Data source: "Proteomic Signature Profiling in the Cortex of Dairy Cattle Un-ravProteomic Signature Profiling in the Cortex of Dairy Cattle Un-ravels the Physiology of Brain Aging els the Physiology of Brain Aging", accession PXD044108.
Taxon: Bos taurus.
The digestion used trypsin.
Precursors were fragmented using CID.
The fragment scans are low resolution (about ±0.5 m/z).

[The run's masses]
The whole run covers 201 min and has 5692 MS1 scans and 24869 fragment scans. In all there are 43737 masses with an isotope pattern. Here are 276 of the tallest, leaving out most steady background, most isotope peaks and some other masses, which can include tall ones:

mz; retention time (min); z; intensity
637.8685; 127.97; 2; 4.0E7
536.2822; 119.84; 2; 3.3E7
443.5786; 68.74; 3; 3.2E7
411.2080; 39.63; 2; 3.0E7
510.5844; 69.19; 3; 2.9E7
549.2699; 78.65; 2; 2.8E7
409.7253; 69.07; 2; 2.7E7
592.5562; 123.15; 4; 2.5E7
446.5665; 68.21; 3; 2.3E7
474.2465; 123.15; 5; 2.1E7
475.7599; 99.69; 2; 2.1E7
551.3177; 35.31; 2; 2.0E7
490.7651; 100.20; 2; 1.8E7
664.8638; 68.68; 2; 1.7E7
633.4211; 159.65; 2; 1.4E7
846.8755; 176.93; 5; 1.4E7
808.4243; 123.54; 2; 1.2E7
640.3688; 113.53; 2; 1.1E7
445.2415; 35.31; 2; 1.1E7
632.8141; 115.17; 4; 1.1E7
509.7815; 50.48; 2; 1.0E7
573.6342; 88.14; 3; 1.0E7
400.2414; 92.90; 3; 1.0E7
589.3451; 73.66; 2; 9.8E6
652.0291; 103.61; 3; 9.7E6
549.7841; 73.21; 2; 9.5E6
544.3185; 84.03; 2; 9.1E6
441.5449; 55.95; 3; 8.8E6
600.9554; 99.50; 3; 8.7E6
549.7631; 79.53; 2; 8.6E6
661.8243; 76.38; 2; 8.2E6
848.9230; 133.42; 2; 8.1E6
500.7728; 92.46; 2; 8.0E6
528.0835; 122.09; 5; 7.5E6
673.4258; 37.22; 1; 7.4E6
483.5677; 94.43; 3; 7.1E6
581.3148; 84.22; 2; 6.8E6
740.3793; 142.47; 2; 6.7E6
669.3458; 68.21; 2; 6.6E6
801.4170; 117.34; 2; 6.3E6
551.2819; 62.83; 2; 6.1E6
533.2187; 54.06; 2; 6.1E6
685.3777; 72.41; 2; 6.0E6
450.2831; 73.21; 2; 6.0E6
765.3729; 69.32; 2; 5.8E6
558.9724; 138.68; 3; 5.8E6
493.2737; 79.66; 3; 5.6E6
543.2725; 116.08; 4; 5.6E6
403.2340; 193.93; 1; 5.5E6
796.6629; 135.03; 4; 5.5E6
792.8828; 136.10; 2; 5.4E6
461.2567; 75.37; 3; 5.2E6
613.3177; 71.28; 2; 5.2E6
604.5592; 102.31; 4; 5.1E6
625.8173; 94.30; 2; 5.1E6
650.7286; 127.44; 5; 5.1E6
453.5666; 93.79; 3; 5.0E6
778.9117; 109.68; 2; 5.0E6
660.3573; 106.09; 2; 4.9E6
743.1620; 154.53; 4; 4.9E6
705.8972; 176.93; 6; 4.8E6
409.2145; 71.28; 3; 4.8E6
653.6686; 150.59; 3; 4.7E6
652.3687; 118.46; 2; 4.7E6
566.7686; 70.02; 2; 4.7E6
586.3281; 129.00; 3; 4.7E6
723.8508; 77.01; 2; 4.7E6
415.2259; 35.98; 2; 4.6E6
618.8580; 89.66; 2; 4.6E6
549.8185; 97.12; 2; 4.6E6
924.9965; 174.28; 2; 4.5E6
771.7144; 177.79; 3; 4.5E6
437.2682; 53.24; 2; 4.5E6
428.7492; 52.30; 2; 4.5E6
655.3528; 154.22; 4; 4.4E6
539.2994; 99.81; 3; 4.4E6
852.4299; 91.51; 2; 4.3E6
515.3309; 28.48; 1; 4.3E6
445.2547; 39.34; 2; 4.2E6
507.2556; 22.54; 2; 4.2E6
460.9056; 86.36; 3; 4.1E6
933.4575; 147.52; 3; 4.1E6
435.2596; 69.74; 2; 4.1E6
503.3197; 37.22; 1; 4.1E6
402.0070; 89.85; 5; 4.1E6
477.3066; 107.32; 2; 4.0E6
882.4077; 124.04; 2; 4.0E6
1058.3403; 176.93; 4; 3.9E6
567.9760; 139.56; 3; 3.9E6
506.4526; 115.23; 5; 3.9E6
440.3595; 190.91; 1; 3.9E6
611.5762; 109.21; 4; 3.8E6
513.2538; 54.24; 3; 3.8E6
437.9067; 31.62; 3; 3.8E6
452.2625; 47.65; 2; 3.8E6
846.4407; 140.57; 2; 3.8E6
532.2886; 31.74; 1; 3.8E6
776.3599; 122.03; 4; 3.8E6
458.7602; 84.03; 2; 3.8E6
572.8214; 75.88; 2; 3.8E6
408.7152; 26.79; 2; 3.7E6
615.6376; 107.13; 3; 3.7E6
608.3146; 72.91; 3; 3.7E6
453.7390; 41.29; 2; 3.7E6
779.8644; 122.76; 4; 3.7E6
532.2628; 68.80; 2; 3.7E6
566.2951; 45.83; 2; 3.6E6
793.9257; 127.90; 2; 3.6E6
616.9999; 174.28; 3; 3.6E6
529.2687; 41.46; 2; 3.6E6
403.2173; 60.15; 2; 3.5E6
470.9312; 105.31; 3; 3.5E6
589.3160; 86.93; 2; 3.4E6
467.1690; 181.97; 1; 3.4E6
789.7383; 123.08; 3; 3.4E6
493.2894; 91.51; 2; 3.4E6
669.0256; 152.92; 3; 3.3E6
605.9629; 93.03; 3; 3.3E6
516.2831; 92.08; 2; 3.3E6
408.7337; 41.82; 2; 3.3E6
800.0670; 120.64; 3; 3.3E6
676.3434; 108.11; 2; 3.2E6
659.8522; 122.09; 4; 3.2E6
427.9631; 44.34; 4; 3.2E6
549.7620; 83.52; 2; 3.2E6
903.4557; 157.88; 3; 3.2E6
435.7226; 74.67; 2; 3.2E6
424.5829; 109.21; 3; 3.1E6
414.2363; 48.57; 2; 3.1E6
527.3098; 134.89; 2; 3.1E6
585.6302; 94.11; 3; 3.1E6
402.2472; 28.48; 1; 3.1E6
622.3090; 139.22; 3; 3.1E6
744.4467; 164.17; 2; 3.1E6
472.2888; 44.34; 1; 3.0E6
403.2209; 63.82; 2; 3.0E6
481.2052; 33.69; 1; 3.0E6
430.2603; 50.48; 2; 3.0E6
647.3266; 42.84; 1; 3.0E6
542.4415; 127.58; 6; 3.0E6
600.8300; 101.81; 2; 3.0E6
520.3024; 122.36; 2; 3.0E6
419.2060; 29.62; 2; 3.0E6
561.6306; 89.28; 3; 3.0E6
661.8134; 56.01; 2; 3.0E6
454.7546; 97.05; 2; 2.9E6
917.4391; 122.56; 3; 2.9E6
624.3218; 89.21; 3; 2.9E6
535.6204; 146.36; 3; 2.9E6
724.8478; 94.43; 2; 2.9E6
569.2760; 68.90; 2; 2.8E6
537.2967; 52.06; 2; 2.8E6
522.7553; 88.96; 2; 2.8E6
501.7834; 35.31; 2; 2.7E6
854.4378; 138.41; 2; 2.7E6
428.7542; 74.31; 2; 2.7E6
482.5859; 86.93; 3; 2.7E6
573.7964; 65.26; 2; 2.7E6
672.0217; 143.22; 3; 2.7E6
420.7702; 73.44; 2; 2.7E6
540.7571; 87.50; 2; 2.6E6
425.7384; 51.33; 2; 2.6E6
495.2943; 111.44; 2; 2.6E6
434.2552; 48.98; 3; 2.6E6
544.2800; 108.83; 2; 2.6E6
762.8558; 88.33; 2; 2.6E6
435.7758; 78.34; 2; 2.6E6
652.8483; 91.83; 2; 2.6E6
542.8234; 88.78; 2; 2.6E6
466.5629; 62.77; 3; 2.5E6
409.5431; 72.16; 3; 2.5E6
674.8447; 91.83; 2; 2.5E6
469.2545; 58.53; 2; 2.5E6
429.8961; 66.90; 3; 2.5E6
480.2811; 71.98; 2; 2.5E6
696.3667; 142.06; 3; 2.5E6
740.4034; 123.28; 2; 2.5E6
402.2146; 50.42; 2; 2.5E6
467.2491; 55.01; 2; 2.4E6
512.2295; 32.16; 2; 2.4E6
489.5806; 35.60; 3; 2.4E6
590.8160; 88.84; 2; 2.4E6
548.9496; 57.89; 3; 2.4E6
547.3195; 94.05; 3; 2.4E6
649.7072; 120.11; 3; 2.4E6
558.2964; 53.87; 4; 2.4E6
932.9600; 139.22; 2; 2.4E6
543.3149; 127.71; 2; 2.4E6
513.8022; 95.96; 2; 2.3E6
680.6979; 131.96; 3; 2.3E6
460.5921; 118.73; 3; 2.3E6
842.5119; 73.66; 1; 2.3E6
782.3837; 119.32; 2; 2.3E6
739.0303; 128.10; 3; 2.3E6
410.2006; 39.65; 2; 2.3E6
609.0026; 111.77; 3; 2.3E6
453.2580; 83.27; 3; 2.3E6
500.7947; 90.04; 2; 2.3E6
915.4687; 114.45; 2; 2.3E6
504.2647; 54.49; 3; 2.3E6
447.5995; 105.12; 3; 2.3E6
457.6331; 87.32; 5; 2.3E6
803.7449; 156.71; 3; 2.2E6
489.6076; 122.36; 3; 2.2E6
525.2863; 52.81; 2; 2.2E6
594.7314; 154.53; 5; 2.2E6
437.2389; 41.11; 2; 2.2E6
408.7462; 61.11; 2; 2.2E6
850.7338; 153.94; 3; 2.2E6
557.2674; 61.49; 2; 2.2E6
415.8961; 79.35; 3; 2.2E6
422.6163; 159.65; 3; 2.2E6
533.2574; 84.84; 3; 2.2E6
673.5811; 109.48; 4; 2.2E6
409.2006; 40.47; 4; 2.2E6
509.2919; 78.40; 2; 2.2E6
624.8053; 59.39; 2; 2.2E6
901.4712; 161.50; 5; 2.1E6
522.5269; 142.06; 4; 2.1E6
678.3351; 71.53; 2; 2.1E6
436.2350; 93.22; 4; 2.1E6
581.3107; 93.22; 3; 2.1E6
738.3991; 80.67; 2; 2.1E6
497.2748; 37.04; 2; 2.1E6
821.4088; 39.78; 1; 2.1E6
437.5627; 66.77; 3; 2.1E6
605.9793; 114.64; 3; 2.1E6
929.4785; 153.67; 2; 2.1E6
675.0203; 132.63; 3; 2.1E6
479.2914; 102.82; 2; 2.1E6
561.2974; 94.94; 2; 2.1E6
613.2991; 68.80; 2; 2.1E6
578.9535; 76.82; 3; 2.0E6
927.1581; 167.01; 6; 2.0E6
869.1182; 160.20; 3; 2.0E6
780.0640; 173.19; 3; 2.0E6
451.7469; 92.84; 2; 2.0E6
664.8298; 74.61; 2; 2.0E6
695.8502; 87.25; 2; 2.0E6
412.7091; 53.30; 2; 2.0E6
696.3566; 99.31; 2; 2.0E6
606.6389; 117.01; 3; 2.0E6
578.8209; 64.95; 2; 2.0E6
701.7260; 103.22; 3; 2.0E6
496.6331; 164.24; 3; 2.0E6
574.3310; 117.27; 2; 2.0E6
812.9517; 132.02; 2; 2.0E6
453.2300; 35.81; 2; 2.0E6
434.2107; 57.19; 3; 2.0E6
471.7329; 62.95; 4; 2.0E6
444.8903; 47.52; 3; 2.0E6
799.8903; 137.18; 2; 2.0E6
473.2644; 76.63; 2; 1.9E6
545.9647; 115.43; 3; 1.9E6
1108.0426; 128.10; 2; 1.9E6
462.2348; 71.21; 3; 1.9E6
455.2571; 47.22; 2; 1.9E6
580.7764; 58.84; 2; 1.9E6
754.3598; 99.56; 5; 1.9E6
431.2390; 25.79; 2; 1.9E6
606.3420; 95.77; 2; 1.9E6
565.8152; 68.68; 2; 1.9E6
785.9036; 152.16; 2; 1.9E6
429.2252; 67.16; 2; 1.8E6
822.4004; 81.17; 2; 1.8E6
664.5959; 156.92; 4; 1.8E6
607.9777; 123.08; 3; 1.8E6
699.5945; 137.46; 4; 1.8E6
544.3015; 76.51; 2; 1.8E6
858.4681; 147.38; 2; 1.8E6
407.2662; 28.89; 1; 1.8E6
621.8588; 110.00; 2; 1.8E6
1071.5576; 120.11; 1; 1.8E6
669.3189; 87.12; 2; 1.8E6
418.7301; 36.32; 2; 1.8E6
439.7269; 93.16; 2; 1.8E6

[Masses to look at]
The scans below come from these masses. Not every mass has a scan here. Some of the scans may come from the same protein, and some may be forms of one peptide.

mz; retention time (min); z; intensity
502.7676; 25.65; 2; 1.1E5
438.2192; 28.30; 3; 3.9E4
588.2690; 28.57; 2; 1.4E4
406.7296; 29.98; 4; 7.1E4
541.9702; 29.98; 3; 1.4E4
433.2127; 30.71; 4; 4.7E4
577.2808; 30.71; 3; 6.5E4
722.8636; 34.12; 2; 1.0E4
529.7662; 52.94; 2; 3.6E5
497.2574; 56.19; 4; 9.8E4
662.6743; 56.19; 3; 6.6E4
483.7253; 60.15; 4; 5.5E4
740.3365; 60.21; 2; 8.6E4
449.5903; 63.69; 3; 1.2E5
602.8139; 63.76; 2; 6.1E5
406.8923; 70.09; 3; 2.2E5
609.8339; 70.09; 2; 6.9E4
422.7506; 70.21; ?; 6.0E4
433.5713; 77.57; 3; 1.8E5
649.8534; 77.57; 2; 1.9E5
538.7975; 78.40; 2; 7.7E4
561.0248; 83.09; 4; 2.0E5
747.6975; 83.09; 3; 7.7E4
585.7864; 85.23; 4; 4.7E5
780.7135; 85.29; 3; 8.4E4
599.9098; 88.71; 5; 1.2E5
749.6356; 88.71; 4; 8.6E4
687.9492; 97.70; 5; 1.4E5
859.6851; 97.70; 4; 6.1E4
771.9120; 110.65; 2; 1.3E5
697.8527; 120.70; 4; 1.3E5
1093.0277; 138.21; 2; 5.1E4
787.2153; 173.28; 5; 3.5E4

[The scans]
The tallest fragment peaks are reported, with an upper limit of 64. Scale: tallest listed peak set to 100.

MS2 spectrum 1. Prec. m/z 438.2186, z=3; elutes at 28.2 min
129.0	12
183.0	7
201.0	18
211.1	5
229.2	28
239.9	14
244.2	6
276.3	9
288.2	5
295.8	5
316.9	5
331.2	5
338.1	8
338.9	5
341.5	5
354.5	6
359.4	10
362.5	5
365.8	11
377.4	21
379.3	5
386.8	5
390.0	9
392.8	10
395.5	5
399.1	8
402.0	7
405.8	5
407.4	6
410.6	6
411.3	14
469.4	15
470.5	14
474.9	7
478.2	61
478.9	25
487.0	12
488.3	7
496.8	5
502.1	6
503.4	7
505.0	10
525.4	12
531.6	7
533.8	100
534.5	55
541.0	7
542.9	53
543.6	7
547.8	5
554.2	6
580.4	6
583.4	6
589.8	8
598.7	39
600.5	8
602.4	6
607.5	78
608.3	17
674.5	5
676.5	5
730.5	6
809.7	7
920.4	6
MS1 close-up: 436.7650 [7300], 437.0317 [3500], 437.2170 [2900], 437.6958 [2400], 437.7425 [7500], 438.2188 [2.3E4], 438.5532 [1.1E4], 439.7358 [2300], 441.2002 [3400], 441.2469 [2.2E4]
Proposed sequence: VEEPQKDQPDK
Estimated probability: 99%
Source protein: Microtubule-associated protein (MAP2, F1MEW3)
Interpreted peaks: 129.0: y1-18, 201.0: a2, 211.1: b2-18, 229.2: b2, 359.4: y3, 365.8: y6^2, 478.2: y8^2 or b8^2, 533.8: y9-18^2, 542.9: y9^2, 583.4: b5, 602.4: y5, 607.5: y10^2, 730.5: y6

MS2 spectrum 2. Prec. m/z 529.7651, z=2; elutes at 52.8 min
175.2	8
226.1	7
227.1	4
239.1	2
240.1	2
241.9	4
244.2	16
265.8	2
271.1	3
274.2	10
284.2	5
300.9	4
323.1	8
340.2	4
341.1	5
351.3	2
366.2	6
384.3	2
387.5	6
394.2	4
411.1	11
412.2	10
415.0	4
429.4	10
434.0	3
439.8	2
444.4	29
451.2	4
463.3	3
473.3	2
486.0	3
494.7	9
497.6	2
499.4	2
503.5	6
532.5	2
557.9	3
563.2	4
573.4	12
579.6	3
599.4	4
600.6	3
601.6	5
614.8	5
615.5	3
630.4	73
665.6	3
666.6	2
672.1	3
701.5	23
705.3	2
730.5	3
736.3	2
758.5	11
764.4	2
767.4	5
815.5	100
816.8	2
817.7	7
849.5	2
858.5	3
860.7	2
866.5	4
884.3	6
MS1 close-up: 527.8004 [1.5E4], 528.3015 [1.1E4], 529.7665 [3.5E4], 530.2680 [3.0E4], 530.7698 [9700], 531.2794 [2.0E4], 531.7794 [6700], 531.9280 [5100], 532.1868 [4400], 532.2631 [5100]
Proposed sequence: DQGGAGEGLVR
Estimated probability: 99%
Source protein: Microtubule-associated protein (MAP2, F1MEW3)
Interpreted peaks: 175.2: y1, 226.1: b2-18, 244.2: b2, 274.2: y2, 284.2: b3-17, 340.2: b4-18, 341.1: b4-17, 411.1: b5-18, 429.4: b5, 444.4: y4, 573.4: y5, 615.5: b7, 630.4: y6, 701.5: y7, 758.5: y8, 767.4: b9-18, 815.5: y9, 866.5: b10-18

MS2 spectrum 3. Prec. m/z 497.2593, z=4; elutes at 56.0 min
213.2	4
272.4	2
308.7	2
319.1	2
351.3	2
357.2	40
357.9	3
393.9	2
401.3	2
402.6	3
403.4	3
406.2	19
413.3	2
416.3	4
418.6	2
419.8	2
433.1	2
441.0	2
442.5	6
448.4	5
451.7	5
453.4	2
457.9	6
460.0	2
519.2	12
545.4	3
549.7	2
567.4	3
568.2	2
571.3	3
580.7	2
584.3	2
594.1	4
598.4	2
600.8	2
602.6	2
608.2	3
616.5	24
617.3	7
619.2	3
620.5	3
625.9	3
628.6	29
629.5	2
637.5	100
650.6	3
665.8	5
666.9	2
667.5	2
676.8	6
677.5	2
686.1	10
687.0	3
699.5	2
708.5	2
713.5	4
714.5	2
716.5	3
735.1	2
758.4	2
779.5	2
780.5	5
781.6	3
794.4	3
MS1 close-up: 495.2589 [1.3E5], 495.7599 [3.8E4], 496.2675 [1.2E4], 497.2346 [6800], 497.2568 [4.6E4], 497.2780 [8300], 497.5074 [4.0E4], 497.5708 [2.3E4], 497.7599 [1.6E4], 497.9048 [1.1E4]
Proposed sequence: VKDEVSAEKEASPPISGDK
Estimated probability: 90%
Source protein: Microtubule-associated protein (MAP2, F1MEW3)
Interpreted peaks: 357.2: y7^2, 406.2: y4, 519.2: y5, 571.3: b5, 616.5: y6, 628.6: b12-18^2, 637.5: b12^2, 686.1: b13^2, 713.5: y7, 714.5: y7 13C

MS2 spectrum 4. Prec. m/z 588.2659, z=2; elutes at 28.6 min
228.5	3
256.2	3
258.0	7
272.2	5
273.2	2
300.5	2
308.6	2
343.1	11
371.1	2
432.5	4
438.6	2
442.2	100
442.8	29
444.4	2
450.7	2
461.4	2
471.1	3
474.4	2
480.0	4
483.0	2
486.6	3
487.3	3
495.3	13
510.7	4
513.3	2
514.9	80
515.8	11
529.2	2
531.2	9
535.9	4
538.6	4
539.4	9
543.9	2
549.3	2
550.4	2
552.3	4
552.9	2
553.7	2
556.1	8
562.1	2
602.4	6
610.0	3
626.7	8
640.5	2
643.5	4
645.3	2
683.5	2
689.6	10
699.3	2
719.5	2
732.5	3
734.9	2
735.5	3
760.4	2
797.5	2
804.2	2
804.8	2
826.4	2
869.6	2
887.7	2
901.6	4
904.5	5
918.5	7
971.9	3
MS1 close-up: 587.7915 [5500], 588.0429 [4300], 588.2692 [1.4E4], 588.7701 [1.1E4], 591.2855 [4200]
Proposed sequence: DAANDSASTAPR
Estimated probability: 90%
Source protein: Oxidation resistance protein 1 (OXR1, A5PKL1)
Interpreted peaks: 258.0: b3, 272.2: y2, 343.1: y3, 495.3: y10^2, 513.3: y5-18, 531.2: y5 or y11^2, 556.1: b6-18, 602.4: y6, 689.6: y7, 732.5: b8, 904.5: b10, 918.5: y9

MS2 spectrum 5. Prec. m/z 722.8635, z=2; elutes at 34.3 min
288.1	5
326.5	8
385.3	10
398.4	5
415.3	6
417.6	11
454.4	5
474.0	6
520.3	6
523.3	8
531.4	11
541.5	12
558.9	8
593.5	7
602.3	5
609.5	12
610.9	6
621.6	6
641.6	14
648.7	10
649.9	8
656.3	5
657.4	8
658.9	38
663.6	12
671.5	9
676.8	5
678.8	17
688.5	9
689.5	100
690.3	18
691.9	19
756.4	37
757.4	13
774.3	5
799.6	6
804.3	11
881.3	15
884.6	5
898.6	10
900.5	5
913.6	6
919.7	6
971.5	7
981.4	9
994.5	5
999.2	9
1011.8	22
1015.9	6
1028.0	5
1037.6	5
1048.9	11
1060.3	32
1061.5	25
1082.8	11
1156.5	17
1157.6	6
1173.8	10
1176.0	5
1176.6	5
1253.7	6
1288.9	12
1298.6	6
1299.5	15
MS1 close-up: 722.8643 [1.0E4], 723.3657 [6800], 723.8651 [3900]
Against scan 4, this peptide measures about 269.20 Da heavier. Recurring here: scan 4's y6 and y7. Moved by the same mass: scan 4's b10 to 1173.8 (b12 here).
Proposed sequence: IRDAANDSASTAPR
Estimated probability: 99%
Source protein: Oxidation resistance protein 1 (OXR1, A5PKL1)
Interpreted peaks: 385.3: b3, 531.4: y5, 602.3: y6, 641.6: b6, 671.5: y7-18, 689.5: y7, 756.4: b7, 757.4: b7 13C, 804.3: y8, 900.5: y9-18, 971.5: y10-18, 1060.3: y11, 1061.5: y11 13C, 1156.5: b12-17, 1173.8: b12, 1253.7: b13-17

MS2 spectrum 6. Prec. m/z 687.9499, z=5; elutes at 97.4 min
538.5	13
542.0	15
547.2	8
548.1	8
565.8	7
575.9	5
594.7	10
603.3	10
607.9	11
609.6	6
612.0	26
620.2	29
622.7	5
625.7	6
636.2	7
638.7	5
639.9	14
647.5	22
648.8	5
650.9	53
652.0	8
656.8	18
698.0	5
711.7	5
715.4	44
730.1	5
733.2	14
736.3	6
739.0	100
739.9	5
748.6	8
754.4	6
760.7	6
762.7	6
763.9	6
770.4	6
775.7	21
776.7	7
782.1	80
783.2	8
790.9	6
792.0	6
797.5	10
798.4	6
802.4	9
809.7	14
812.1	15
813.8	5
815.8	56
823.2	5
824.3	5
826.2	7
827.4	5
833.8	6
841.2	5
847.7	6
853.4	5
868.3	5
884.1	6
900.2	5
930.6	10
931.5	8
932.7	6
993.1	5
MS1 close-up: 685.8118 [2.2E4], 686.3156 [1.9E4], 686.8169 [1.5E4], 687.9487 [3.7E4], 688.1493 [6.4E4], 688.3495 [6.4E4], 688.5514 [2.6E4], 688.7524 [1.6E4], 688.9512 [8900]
Proposed sequence: APHWTSAQLTEASAQPHPPEIKDQGGAGEGLVR
Estimated probability: 90%
Source protein: Microtubule-associated protein (MAP2, F1MEW3)
Interpreted peaks: 542.0: y16^3, 612.0: b11^2, 647.5: b12^2, 715.4: y21^3 or y14^2, 739.0: y22^3, 782.1: y23^3, 797.5: y9-18, 812.1: y16^2, 815.8: y24^3 or y9

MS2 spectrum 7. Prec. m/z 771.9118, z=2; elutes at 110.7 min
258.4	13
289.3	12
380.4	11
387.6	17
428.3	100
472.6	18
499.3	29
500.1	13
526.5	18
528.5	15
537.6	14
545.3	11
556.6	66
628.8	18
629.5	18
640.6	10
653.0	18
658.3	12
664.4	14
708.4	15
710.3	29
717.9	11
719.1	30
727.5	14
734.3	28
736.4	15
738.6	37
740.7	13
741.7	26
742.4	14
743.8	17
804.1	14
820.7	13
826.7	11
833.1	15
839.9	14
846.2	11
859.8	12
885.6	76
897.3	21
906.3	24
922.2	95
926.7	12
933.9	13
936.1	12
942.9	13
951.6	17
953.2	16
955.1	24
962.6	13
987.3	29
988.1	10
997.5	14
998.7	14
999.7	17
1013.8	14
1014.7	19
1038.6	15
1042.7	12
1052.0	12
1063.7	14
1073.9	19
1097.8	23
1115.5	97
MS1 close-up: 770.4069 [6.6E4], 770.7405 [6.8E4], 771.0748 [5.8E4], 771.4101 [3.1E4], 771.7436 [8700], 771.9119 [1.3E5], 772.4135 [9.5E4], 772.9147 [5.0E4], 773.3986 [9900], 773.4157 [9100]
Proposed sequence: SDTLQITDLGAPGVR
Estimated probability: 90%
Source protein: Microtubule-associated protein (MAP2, F1MEW3)
Interpreted peaks: 428.3: y4, 499.3: y5, 500.1: y5 13C, 545.3: b5, 556.6: y6, 658.3: b6, 742.4: b7-17, 885.6: y9, 1115.5: b11

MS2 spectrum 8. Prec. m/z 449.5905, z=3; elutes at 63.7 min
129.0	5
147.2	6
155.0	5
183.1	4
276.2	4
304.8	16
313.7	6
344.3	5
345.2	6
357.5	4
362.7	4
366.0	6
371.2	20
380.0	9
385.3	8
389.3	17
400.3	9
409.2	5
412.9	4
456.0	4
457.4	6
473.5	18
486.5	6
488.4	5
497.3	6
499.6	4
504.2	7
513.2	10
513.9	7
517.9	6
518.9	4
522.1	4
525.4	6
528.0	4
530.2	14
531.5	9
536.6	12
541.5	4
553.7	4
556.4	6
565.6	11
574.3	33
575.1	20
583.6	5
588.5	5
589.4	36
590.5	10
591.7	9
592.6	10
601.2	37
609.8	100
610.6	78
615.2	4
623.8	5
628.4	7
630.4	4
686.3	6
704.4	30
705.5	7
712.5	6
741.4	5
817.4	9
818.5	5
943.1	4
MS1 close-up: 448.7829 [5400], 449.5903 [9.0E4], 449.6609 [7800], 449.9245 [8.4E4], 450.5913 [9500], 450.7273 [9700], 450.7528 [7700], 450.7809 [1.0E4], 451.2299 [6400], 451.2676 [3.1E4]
Proposed sequence: KASDKLDTVLEK
Estimated probability: 99%
Source protein: Microtubule-associated protein (MAP2, F1MEW3)
Interpreted peaks: 129.0: y1-18, 147.2: y1, 183.1: b2-17, 276.2: y2, 380.0: b7^2, 389.3: y3, 400.3: y7-18^2, 409.2: y7^2, 473.5: y8^2, 488.4: y4, 513.2: b5-17, 530.2: b5, 536.6: b10^2, 574.3: y10^2, 589.4: y5, 590.5: y5 13C, 601.2: b11^2, 609.8: y11^2, 686.3: y6-18, 704.4: y6, 705.5: y6 13C, 817.4: y7, 818.5: y7 13C

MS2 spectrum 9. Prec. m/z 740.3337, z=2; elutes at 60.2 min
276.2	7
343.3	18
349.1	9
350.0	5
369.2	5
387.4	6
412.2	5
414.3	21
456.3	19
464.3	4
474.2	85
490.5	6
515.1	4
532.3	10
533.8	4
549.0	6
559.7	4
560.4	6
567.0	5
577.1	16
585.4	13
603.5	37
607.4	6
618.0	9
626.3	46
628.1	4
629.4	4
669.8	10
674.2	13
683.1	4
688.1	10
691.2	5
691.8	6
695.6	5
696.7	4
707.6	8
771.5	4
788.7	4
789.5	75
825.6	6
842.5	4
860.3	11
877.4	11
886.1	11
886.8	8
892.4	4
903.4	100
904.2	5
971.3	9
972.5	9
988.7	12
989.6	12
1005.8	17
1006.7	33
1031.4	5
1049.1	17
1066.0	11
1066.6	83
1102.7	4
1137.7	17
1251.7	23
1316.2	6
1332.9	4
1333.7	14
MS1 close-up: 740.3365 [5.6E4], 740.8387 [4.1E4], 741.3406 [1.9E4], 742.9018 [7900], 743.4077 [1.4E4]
Proposed sequence: DINAYNGEEPTEK
Estimated probability: 99%
Source protein: Peroxiredoxin-6 (PRDX6, O77834)
Interpreted peaks: 276.2: y2, 343.3: b3, 414.3: b4, 456.3: y4-18, 474.2: y4, 533.8: y9^2, 560.4: b5-17, 577.1: b5, 585.4: y5-18, 603.5: y5, 626.3: y11^2, 683.1: y12^2, 771.5: y7-18, 789.5: y7, 877.4: b8, 903.4: y8, 1006.7: b9, 1066.6: y9, 1137.7: y10, 1251.7: y11, 1333.7: b12

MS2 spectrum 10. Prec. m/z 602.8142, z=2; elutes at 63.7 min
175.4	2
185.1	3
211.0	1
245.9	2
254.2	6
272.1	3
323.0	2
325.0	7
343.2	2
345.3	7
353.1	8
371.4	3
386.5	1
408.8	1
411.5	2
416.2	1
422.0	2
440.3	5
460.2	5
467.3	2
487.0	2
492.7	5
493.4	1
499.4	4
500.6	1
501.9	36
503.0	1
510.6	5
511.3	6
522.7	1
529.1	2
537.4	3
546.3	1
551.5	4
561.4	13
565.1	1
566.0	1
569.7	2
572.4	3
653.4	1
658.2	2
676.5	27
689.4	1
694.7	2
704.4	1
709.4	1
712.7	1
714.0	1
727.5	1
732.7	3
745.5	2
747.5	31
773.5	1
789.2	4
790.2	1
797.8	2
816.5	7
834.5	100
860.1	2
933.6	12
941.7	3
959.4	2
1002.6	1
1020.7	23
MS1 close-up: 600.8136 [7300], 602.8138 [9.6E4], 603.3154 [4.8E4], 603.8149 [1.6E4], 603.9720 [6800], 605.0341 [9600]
Proposed sequence: LASVSADTDVAR
Estimated probability: 99%
Source protein: Microtubule-associated protein (MAP2, F1MEW3)
Interpreted peaks: 185.1: b2, 254.2: b3-18, 343.2: a4, 345.3: y3, 371.4: b4, 440.3: b5-18, 460.2: y4, 501.9: y10-18^2, 561.4: y5, 676.5: y6, 745.5: b8, 747.5: y7, 816.5: y8-18, 834.5: y8, 933.6: y9, 941.7: b10-18, 1020.7: y10

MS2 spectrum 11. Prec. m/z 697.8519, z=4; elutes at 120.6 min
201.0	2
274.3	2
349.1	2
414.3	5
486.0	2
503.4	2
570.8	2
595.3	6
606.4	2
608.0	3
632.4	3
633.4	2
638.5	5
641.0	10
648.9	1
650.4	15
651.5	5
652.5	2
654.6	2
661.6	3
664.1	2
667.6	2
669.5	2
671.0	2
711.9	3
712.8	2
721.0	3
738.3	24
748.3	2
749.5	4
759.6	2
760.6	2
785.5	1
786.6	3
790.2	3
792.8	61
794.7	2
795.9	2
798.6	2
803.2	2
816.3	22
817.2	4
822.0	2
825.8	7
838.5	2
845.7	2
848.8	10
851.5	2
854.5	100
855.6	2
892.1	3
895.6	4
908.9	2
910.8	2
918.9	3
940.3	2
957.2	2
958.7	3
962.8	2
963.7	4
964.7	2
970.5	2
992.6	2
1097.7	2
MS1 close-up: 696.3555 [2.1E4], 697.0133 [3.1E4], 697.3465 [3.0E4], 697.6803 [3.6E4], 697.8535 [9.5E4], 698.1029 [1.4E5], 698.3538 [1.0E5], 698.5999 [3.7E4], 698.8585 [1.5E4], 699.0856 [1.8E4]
Proposed sequence: DINAYNGEEPTEKLPFPIIDDKNR
Estimated probability: 99%
Source protein: Peroxiredoxin-6 (PRDX6, O77834)
Interpreted peaks: 414.3: b4, 608.0: y10^2, 738.3: y19^3, 792.8: y13^2 or y20^3, 816.3: y21^3, 854.5: y22^3, 958.7: b17^2

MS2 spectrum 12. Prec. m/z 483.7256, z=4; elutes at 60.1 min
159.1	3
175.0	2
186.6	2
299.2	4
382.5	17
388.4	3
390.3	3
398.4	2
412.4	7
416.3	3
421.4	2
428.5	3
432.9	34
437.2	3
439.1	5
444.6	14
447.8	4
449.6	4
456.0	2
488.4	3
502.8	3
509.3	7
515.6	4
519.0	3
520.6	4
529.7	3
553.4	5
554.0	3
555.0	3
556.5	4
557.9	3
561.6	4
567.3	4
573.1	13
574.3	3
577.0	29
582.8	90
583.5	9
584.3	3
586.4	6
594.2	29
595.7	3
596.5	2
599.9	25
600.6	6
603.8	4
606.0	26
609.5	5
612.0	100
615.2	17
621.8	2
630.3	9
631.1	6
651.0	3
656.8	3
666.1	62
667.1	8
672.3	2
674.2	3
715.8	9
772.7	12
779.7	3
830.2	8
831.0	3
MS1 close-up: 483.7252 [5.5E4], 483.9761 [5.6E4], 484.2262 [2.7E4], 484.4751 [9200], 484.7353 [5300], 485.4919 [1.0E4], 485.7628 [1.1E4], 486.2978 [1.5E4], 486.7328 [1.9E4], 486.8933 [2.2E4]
Proposed sequence: VSSDNVADLHDKYSGSTH
Estimated probability: 99%
Source protein: Proteasome subunit beta type-5 (PSMB5, Q32KL2)
Interpreted peaks: 159.1: a2, 382.5: y10^3, 444.6: y12^3, 573.1: y10^2, 582.8: y16^3, 612.0: y17^3, 630.3: y11^2, 666.1: y12^2, 715.8: y13^2, 772.7: y14^2

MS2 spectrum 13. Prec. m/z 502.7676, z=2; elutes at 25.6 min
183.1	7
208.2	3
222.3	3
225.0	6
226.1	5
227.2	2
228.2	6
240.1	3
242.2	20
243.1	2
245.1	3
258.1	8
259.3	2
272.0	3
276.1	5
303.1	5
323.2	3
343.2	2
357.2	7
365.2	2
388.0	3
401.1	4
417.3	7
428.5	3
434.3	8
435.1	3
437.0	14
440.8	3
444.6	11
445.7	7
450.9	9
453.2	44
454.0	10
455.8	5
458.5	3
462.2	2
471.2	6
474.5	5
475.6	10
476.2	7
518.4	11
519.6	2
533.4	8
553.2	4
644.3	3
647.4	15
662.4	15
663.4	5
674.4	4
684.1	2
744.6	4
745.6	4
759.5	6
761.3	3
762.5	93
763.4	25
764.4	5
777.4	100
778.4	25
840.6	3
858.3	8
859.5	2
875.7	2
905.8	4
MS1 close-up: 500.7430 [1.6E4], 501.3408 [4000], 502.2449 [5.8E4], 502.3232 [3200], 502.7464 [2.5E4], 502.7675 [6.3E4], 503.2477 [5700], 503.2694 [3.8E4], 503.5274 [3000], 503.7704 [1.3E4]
Proposed sequence: VKDEVSAEK
Estimated probability: 99%
Source protein: Microtubule-associated protein (MAP2, F1MEW3)
Interpreted peaks: 228.2: b2, 276.1: y2, 343.2: b3, 417.3: y4-17, 434.3: y4, 435.1: y4 13C, 453.2: y8^2, 533.4: y5, 644.3: y6-18, 662.4: y6, 663.4: y6 13C, 759.5: y7-18, 777.4: y7, 778.4: y7 13C

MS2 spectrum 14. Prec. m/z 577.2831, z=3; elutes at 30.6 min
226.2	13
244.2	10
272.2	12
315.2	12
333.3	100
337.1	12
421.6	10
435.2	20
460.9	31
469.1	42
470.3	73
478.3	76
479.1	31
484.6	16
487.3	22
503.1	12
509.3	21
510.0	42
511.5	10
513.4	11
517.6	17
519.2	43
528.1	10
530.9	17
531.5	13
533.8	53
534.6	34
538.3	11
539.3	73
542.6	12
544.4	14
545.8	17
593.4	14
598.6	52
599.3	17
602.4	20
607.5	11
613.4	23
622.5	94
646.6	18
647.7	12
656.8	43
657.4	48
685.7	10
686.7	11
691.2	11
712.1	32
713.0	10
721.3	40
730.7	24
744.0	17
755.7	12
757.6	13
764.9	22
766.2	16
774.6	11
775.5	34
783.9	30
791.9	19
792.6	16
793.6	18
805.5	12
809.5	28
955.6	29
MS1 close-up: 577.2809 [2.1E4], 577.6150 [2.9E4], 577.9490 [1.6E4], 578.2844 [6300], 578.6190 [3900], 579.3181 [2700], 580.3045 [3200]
Relative to scan 1, the neutral mass is about 417.19 Da heavier. The peaks in common include that scan's y5, y6 and y10^2. Moved by the same mass: that scan's b2 to 646.6 (b6 here).
Proposed sequence: DSSKVEEPQKDQPDK
Estimated probability: 99%
Source protein: Microtubule-associated protein (MAP2, F1MEW3)
Interpreted peaks: 244.2: y2-18 or y4^2, 272.2: b3-18, 478.3: y8^2, 487.3: y4, 517.6: b5, 539.3: y14^3, 602.4: y5, 607.5: y10^2, 622.5: b11^2, 646.6: b6, 656.8: y11^2, 686.7: b12^2, 721.3: y12^2, 730.7: y6, 764.9: y13^2, 775.5: b7, 792.6: b14^2, 955.6: y8

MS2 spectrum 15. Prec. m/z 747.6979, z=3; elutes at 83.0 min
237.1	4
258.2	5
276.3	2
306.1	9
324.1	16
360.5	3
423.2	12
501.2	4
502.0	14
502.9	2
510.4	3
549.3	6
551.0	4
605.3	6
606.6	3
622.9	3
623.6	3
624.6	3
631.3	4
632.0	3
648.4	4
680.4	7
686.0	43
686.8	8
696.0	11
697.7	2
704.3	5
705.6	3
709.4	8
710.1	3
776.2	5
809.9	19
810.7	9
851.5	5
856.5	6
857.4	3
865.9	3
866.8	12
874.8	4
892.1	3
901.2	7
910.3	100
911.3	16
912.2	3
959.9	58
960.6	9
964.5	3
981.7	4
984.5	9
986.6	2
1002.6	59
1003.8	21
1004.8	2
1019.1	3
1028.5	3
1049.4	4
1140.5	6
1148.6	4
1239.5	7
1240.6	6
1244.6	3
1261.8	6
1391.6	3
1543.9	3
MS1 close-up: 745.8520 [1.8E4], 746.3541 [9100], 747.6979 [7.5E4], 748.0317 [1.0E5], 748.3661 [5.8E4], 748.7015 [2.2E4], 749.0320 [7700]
Proposed sequence: DAHVSIVEEC(+57.02)VPEKVSGEEK
Estimated probability: 99%
Source protein: Microtubule-associated protein (MAP2, F1MEW3)
Interpreted peaks: 258.2: y2-18, 276.3: y2, 306.1: b3-18, 324.1: b3, 423.2: b4, 502.0: y9^2, 549.3: y5, 605.3: b6-18, 648.4: y6, 686.0: y18^3, 686.8: y12-18^2, 696.0: y12^2, 704.3: b7-18, 809.9: y14^2, 851.5: b8, 866.8: y15^2, 910.3: y16^2, 959.9: y17^2, 984.5: y9-18, 1002.6: y9, 1003.8: y9 13C, 1140.5: b10, 1239.5: b11, 1240.6: b11 13C

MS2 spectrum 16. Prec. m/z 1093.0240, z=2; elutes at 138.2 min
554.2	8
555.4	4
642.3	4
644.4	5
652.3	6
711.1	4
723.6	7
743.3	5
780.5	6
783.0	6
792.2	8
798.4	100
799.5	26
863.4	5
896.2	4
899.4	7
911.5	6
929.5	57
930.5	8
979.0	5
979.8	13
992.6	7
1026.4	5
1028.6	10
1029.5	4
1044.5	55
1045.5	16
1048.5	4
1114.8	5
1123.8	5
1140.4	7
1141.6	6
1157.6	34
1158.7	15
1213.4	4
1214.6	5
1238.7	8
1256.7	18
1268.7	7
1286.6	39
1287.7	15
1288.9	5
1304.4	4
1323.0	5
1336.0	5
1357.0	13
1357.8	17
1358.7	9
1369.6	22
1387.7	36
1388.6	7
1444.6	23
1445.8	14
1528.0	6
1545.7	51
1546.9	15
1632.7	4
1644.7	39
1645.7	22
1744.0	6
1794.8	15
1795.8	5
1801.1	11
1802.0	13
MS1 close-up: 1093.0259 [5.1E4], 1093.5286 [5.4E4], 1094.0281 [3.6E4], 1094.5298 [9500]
Proposed sequence: VEGVGVVTSAELDMPFYEDK
Estimated probability: 99%
Source protein: Microtubule-associated protein (MAP2, F1MEW3)
Interpreted peaks: 554.2: y4, 723.6: b8-18, 780.5: y6-18, 798.4: y6, 799.5: y6 13C, 863.4: y15-18^2, 899.4: b10, 911.5: y7-18, 929.5: y7, 930.5: y7 13C, 979.0: y18^2, 1028.6: b11, 1029.5: b11 13C, 1044.5: y8, 1045.5: y8 13C, 1157.6: y9, 1158.7: y9 13C, 1238.7: b13-18, 1256.7: b13, 1268.7: y10-18, 1286.6: y10, 1287.7: y10 13C, 1357.8: y11, 1358.7: y11 13C, 1369.6: b14-18, 1387.7: b14, 1388.6: b14 13C, 1444.6: y12, 1545.7: y13, 1546.9: y13 13C, 1644.7: y14, 1645.7: y14 13C, 1744.0: y15, 1794.8: b17, 1795.8: b17 13C

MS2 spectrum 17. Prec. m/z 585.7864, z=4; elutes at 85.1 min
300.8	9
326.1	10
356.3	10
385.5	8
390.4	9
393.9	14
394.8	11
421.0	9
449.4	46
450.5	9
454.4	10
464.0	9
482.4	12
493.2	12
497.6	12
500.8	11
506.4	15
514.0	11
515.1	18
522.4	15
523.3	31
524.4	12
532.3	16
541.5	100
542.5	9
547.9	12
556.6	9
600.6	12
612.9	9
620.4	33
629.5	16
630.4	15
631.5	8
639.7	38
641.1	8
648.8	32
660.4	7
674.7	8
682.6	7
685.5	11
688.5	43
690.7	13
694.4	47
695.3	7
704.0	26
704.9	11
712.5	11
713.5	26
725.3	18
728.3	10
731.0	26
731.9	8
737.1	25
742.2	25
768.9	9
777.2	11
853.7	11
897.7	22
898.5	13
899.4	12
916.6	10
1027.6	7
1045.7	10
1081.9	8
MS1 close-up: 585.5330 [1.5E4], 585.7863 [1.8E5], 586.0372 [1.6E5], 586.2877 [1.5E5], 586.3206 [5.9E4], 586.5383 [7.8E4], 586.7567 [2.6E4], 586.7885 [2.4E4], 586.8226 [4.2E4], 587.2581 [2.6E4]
Proposed sequence: MEFHDQQELTPSPAEPLDKK
Estimated probability: 99%
Source protein: Microtubule-associated protein (MAP2, F1MEW3)
Interpreted peaks: 300.8: y5^2, 390.4: y3, 449.4: y8^2, 523.3: b8^2, 541.5: y10^2, 648.8: y12^2, 660.4: b5, 694.4: y18^3, 777.2: y14^2, 897.7: y8, 1027.6: b8-18

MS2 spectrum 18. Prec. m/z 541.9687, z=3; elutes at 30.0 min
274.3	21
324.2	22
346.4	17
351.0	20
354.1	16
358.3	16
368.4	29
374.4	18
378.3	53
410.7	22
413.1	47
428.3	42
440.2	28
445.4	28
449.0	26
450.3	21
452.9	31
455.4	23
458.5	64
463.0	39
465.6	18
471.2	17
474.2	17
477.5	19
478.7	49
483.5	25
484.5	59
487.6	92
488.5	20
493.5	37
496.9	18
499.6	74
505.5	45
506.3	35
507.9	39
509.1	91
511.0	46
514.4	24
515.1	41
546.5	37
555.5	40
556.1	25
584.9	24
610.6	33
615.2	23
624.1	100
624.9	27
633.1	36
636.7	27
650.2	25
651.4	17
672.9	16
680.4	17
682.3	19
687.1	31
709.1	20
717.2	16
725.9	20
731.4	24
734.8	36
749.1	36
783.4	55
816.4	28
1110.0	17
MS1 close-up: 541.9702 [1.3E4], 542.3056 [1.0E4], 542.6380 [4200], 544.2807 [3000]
Proposed sequence: RPRPTTVTTVHSGSK
Estimated probability: 98%
Source protein: calcium/calmodulin-dependent protein kinase (CAMK1D, F1N063)
Interpreted peaks: 358.3: y7^2, 378.3: y4, 445.4: b12^3, 455.4: b8^2, 458.5: y9^2, 493.5: b14^3, 496.9: b9-18^2, 509.1: y10^2, 515.1: y5, 555.5: b10^2, 624.1: b11^2, 734.8: y14^2, 816.4: y8

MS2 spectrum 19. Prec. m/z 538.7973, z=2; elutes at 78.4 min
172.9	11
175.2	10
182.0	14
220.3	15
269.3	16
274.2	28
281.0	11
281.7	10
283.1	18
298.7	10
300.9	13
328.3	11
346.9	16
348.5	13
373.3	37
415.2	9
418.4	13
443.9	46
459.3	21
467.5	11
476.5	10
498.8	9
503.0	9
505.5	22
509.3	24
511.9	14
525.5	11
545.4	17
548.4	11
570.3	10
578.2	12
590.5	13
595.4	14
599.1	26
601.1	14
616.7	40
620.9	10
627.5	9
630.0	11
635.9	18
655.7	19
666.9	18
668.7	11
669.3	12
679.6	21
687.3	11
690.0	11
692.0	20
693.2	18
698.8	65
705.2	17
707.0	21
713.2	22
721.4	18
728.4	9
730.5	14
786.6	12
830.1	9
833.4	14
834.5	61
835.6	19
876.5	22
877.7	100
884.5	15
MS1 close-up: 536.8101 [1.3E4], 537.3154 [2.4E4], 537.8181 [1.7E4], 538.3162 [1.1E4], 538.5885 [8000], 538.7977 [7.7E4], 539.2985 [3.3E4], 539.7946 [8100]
Proposed sequence: QAFNATAVVR
Estimated probability: 99%
Source protein: calcium/calmodulin-dependent protein kinase (CAMK1D, F1N063)
Interpreted peaks: 175.2: y1, 182.0: b2-18, 274.2: y2, 373.3: y3, 545.4: y5, 616.7: y6, 687.3: b7-17, 730.5: y7, 877.7: y8, 884.5: b9-18

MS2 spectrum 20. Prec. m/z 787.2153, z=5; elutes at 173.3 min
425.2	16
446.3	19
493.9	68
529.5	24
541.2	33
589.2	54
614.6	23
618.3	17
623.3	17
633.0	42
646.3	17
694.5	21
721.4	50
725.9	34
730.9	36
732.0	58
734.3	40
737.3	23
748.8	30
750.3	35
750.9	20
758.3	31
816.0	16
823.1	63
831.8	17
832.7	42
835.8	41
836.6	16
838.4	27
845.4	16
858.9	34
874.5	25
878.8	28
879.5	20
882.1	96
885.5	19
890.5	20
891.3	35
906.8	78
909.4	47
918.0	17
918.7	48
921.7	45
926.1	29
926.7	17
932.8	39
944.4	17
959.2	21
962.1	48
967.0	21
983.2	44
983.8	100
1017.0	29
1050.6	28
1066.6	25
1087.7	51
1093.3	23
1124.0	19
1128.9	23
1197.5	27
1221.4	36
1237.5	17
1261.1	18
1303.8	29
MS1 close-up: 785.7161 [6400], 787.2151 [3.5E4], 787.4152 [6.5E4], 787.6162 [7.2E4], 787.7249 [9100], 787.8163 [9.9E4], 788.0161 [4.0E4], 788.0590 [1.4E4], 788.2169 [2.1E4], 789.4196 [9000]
Proposed sequence: QVHDEEVAELLATLQASSQAAAEVDVAVAKPDLSSALR
Estimated probability: 90%
Source protein: Alpha-internexin (INA, Q08DH7)
Interpreted peaks: 446.3: y4, 493.9: y9^2, 529.5: y10^2, 614.6: y12^2, 646.3: y6, 721.4: y14^2 or b6-17, 874.5: b16^2, 890.5: b8-18 or y27^3, 918.0: b17^2, 1093.3: y22^2, 1128.9: y23^2, 1303.8: b25^2

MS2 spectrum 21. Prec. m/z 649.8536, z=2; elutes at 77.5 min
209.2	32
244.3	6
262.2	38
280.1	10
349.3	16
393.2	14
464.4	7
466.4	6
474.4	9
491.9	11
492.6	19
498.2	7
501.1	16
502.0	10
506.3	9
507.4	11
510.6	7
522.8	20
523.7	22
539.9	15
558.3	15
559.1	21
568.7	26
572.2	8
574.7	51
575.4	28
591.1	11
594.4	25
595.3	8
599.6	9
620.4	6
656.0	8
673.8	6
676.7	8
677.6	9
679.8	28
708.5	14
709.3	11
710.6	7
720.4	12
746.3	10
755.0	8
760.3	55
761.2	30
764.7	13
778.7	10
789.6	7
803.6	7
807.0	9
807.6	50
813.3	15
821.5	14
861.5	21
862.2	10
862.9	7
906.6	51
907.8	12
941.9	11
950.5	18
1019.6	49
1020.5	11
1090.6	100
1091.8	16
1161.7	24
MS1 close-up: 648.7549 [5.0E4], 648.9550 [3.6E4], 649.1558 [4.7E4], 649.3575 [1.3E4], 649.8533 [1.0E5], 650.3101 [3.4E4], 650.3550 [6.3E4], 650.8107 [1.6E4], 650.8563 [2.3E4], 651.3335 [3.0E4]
Proposed sequence: HAALVSELETTK
Estimated probability: 99%
Source protein: Microtubule-associated protein (MAP2, F1MEW3)
Interpreted peaks: 209.2: b2, 262.2: b3-18, 280.1: b3, 349.3: y3, 393.2: b4, 464.4: a5, 474.4: b5-18, 492.6: b5, 510.6: y9^2, 708.5: b7, 720.4: y6, 789.6: y7-18, 803.6: b8-18, 807.6: y7, 821.5: b8, 906.6: y8, 907.8: y8 13C, 950.5: b9, 1019.6: y9, 1020.5: y9 13C, 1090.6: y10, 1091.8: y10 13C, 1161.7: y11

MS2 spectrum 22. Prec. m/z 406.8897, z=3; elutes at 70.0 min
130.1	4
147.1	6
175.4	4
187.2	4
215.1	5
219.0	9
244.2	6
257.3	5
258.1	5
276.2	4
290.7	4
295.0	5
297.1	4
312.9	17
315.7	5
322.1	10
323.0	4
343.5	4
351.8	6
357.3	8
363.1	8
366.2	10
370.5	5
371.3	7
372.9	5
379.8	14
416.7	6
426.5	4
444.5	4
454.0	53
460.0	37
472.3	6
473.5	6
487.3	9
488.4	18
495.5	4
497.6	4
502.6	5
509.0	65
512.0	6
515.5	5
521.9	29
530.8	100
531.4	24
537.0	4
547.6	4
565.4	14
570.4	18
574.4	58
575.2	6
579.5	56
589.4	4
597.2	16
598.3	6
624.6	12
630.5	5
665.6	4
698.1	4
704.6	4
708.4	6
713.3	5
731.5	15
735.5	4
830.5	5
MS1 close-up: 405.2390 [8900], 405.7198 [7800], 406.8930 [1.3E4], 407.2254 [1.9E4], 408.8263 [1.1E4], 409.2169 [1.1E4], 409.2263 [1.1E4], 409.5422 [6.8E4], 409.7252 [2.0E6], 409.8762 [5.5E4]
Against scan 8, this peptide measures about 128.10 Da lighter. Shared peaks include scan 8's y1, y2, y4, y5, y8^2 and y10^2. Shifted by that mass, divided by the ion's charge: that scan's b10^2 to 472.3 (b9^2 here).
Proposed sequence: ASDKLDTVLEK
Estimated probability: 90%
Source protein: Microtubule-associated protein (MAP2, F1MEW3)
Interpreted peaks: 147.1: y1, 276.2: y2, 366.2: b7^2, 371.3: y3-18, 472.3: b9^2, 473.5: y8^2, 488.4: y4, 521.9: y9-18^2, 530.8: y9^2, 565.4: y10-18^2, 574.4: y10^2, 589.4: y5, 731.5: b7, 830.5: b8

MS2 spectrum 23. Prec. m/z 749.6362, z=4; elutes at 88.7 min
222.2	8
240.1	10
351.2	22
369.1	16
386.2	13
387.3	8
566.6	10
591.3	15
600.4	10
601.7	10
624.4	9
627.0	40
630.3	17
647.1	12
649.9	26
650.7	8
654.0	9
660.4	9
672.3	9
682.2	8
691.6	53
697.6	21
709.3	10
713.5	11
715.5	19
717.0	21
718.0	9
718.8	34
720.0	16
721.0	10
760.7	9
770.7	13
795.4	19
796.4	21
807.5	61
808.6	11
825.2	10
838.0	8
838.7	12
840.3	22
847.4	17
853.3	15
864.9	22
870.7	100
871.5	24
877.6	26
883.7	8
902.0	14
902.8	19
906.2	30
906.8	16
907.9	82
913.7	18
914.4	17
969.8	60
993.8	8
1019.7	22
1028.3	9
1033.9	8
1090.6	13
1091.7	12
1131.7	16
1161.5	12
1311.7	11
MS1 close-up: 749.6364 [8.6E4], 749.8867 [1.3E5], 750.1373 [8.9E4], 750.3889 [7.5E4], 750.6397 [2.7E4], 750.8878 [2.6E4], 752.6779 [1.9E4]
Compared with scan 21, this peptide measures about 1696.82 Da heavier. The peaks in common include scan 21's y7, y9, y10 and y11.
Proposed sequence: EKEPETESKPGEDLKHAALVSELETTK
Estimated probability: 99%
Source protein: Microtubule-associated protein (MAP2, F1MEW3)
Interpreted peaks: 369.1: b3-18, 591.3: y5, 649.9: y12^2, 718.8: y20^3, 770.7: y14^2, 795.4: y22^3, 807.5: y7, 808.6: y7 13C, 870.7: y24^3, 913.7: y25^3, 969.8: y18^2, 1019.7: y9, 1033.9: y19^2, 1090.6: y10, 1161.5: y11

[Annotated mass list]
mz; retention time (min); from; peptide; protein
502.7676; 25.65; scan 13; VKDEVSAEK; MAP2
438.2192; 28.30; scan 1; VEEPQKDQPDK; MAP2
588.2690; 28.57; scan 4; DAANDSASTAPR; OXR1
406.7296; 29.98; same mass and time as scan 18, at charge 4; RPRPTTVTTVHSGSK; CAMK1D
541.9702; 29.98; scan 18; RPRPTTVTTVHSGSK; CAMK1D
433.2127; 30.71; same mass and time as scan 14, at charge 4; DSSKVEEPQKDQPDK; MAP2
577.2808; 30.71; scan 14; DSSKVEEPQKDQPDK; MAP2
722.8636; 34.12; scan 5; IRDAANDSASTAPR; OXR1
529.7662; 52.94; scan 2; DQGGAGEGLVR; MAP2
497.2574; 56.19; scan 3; VKDEVSAEKEASPPISGDK; MAP2
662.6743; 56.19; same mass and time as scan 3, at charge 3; VKDEVSAEKEASPPISGDK; MAP2
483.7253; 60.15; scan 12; VSSDNVADLHDKYSGSTH; PSMB5
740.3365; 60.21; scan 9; DINAYNGEEPTEK; PRDX6
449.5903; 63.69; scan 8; KASDKLDTVLEK; MAP2
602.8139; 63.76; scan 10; LASVSADTDVAR; MAP2
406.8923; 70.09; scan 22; ASDKLDTVLEK; MAP2
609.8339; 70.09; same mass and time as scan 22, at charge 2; ASDKLDTVLEK; MAP2
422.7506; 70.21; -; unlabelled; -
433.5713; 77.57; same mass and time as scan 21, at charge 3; HAALVSELETTK; MAP2
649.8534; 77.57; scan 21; HAALVSELETTK; MAP2
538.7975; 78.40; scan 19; QAFNATAVVR; CAMK1D
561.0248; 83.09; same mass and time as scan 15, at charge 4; DAHVSIVEEC(+57.02)VPEKVSGEEK; MAP2
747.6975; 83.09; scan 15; DAHVSIVEEC(+57.02)VPEKVSGEEK; MAP2
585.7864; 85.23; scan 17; MEFHDQQELTPSPAEPLDKK; MAP2
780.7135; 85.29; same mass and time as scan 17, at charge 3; MEFHDQQELTPSPAEPLDKK; MAP2
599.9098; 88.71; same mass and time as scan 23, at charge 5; EKEPETESKPGEDLKHAALVSELETTK; MAP2
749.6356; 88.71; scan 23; EKEPETESKPGEDLKHAALVSELETTK; MAP2
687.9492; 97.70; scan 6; APHWTSAQLTEASAQPHPPEIKDQGGAGEGLVR; MAP2
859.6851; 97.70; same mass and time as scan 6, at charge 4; APHWTSAQLTEASAQPHPPEIKDQGGAGEGLVR; MAP2
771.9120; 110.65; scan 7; SDTLQITDLGAPGVR; MAP2
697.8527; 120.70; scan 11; DINAYNGEEPTEKLPFPIIDDKNR; PRDX6
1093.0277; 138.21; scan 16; VEGVGVVTSAELDMPFYEDK; MAP2
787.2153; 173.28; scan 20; QVHDEEVAELLATLQASSQAAAEVDVAVAKPDLSSALR; INA

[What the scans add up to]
- Scans 1, 2, 3, 6, 7, 8, 10, 13, 14, 15, 16, 17, 21, 22 and 23: 15 peptides of Microtubule-associated protein (MAP2, F1MEW3). These scans cover residues 11-43, 324-370, 529-543, 558-577, 715-734, 987-998, 1093-1111, 1123-1134 and 1427-1441 of its 2001 residues.
- Scans 4 and 5: 2 peptides of Oxidation resistance protein 1 (OXR1, A5PKL1). These scans cover residues 316-329 of its 872 residues.
- Scans 9 and 11: 2 peptides of Peroxiredoxin-6 (PRDX6, O77834). These scans cover residues 85-108 of its 224 residues.
- Scans 18 and 19: 2 peptides of calcium/calmodulin-dependent protein kinase (CAMK1D, F1N063). These scans cover residues 308-317 and 371-385 of its 385 residues.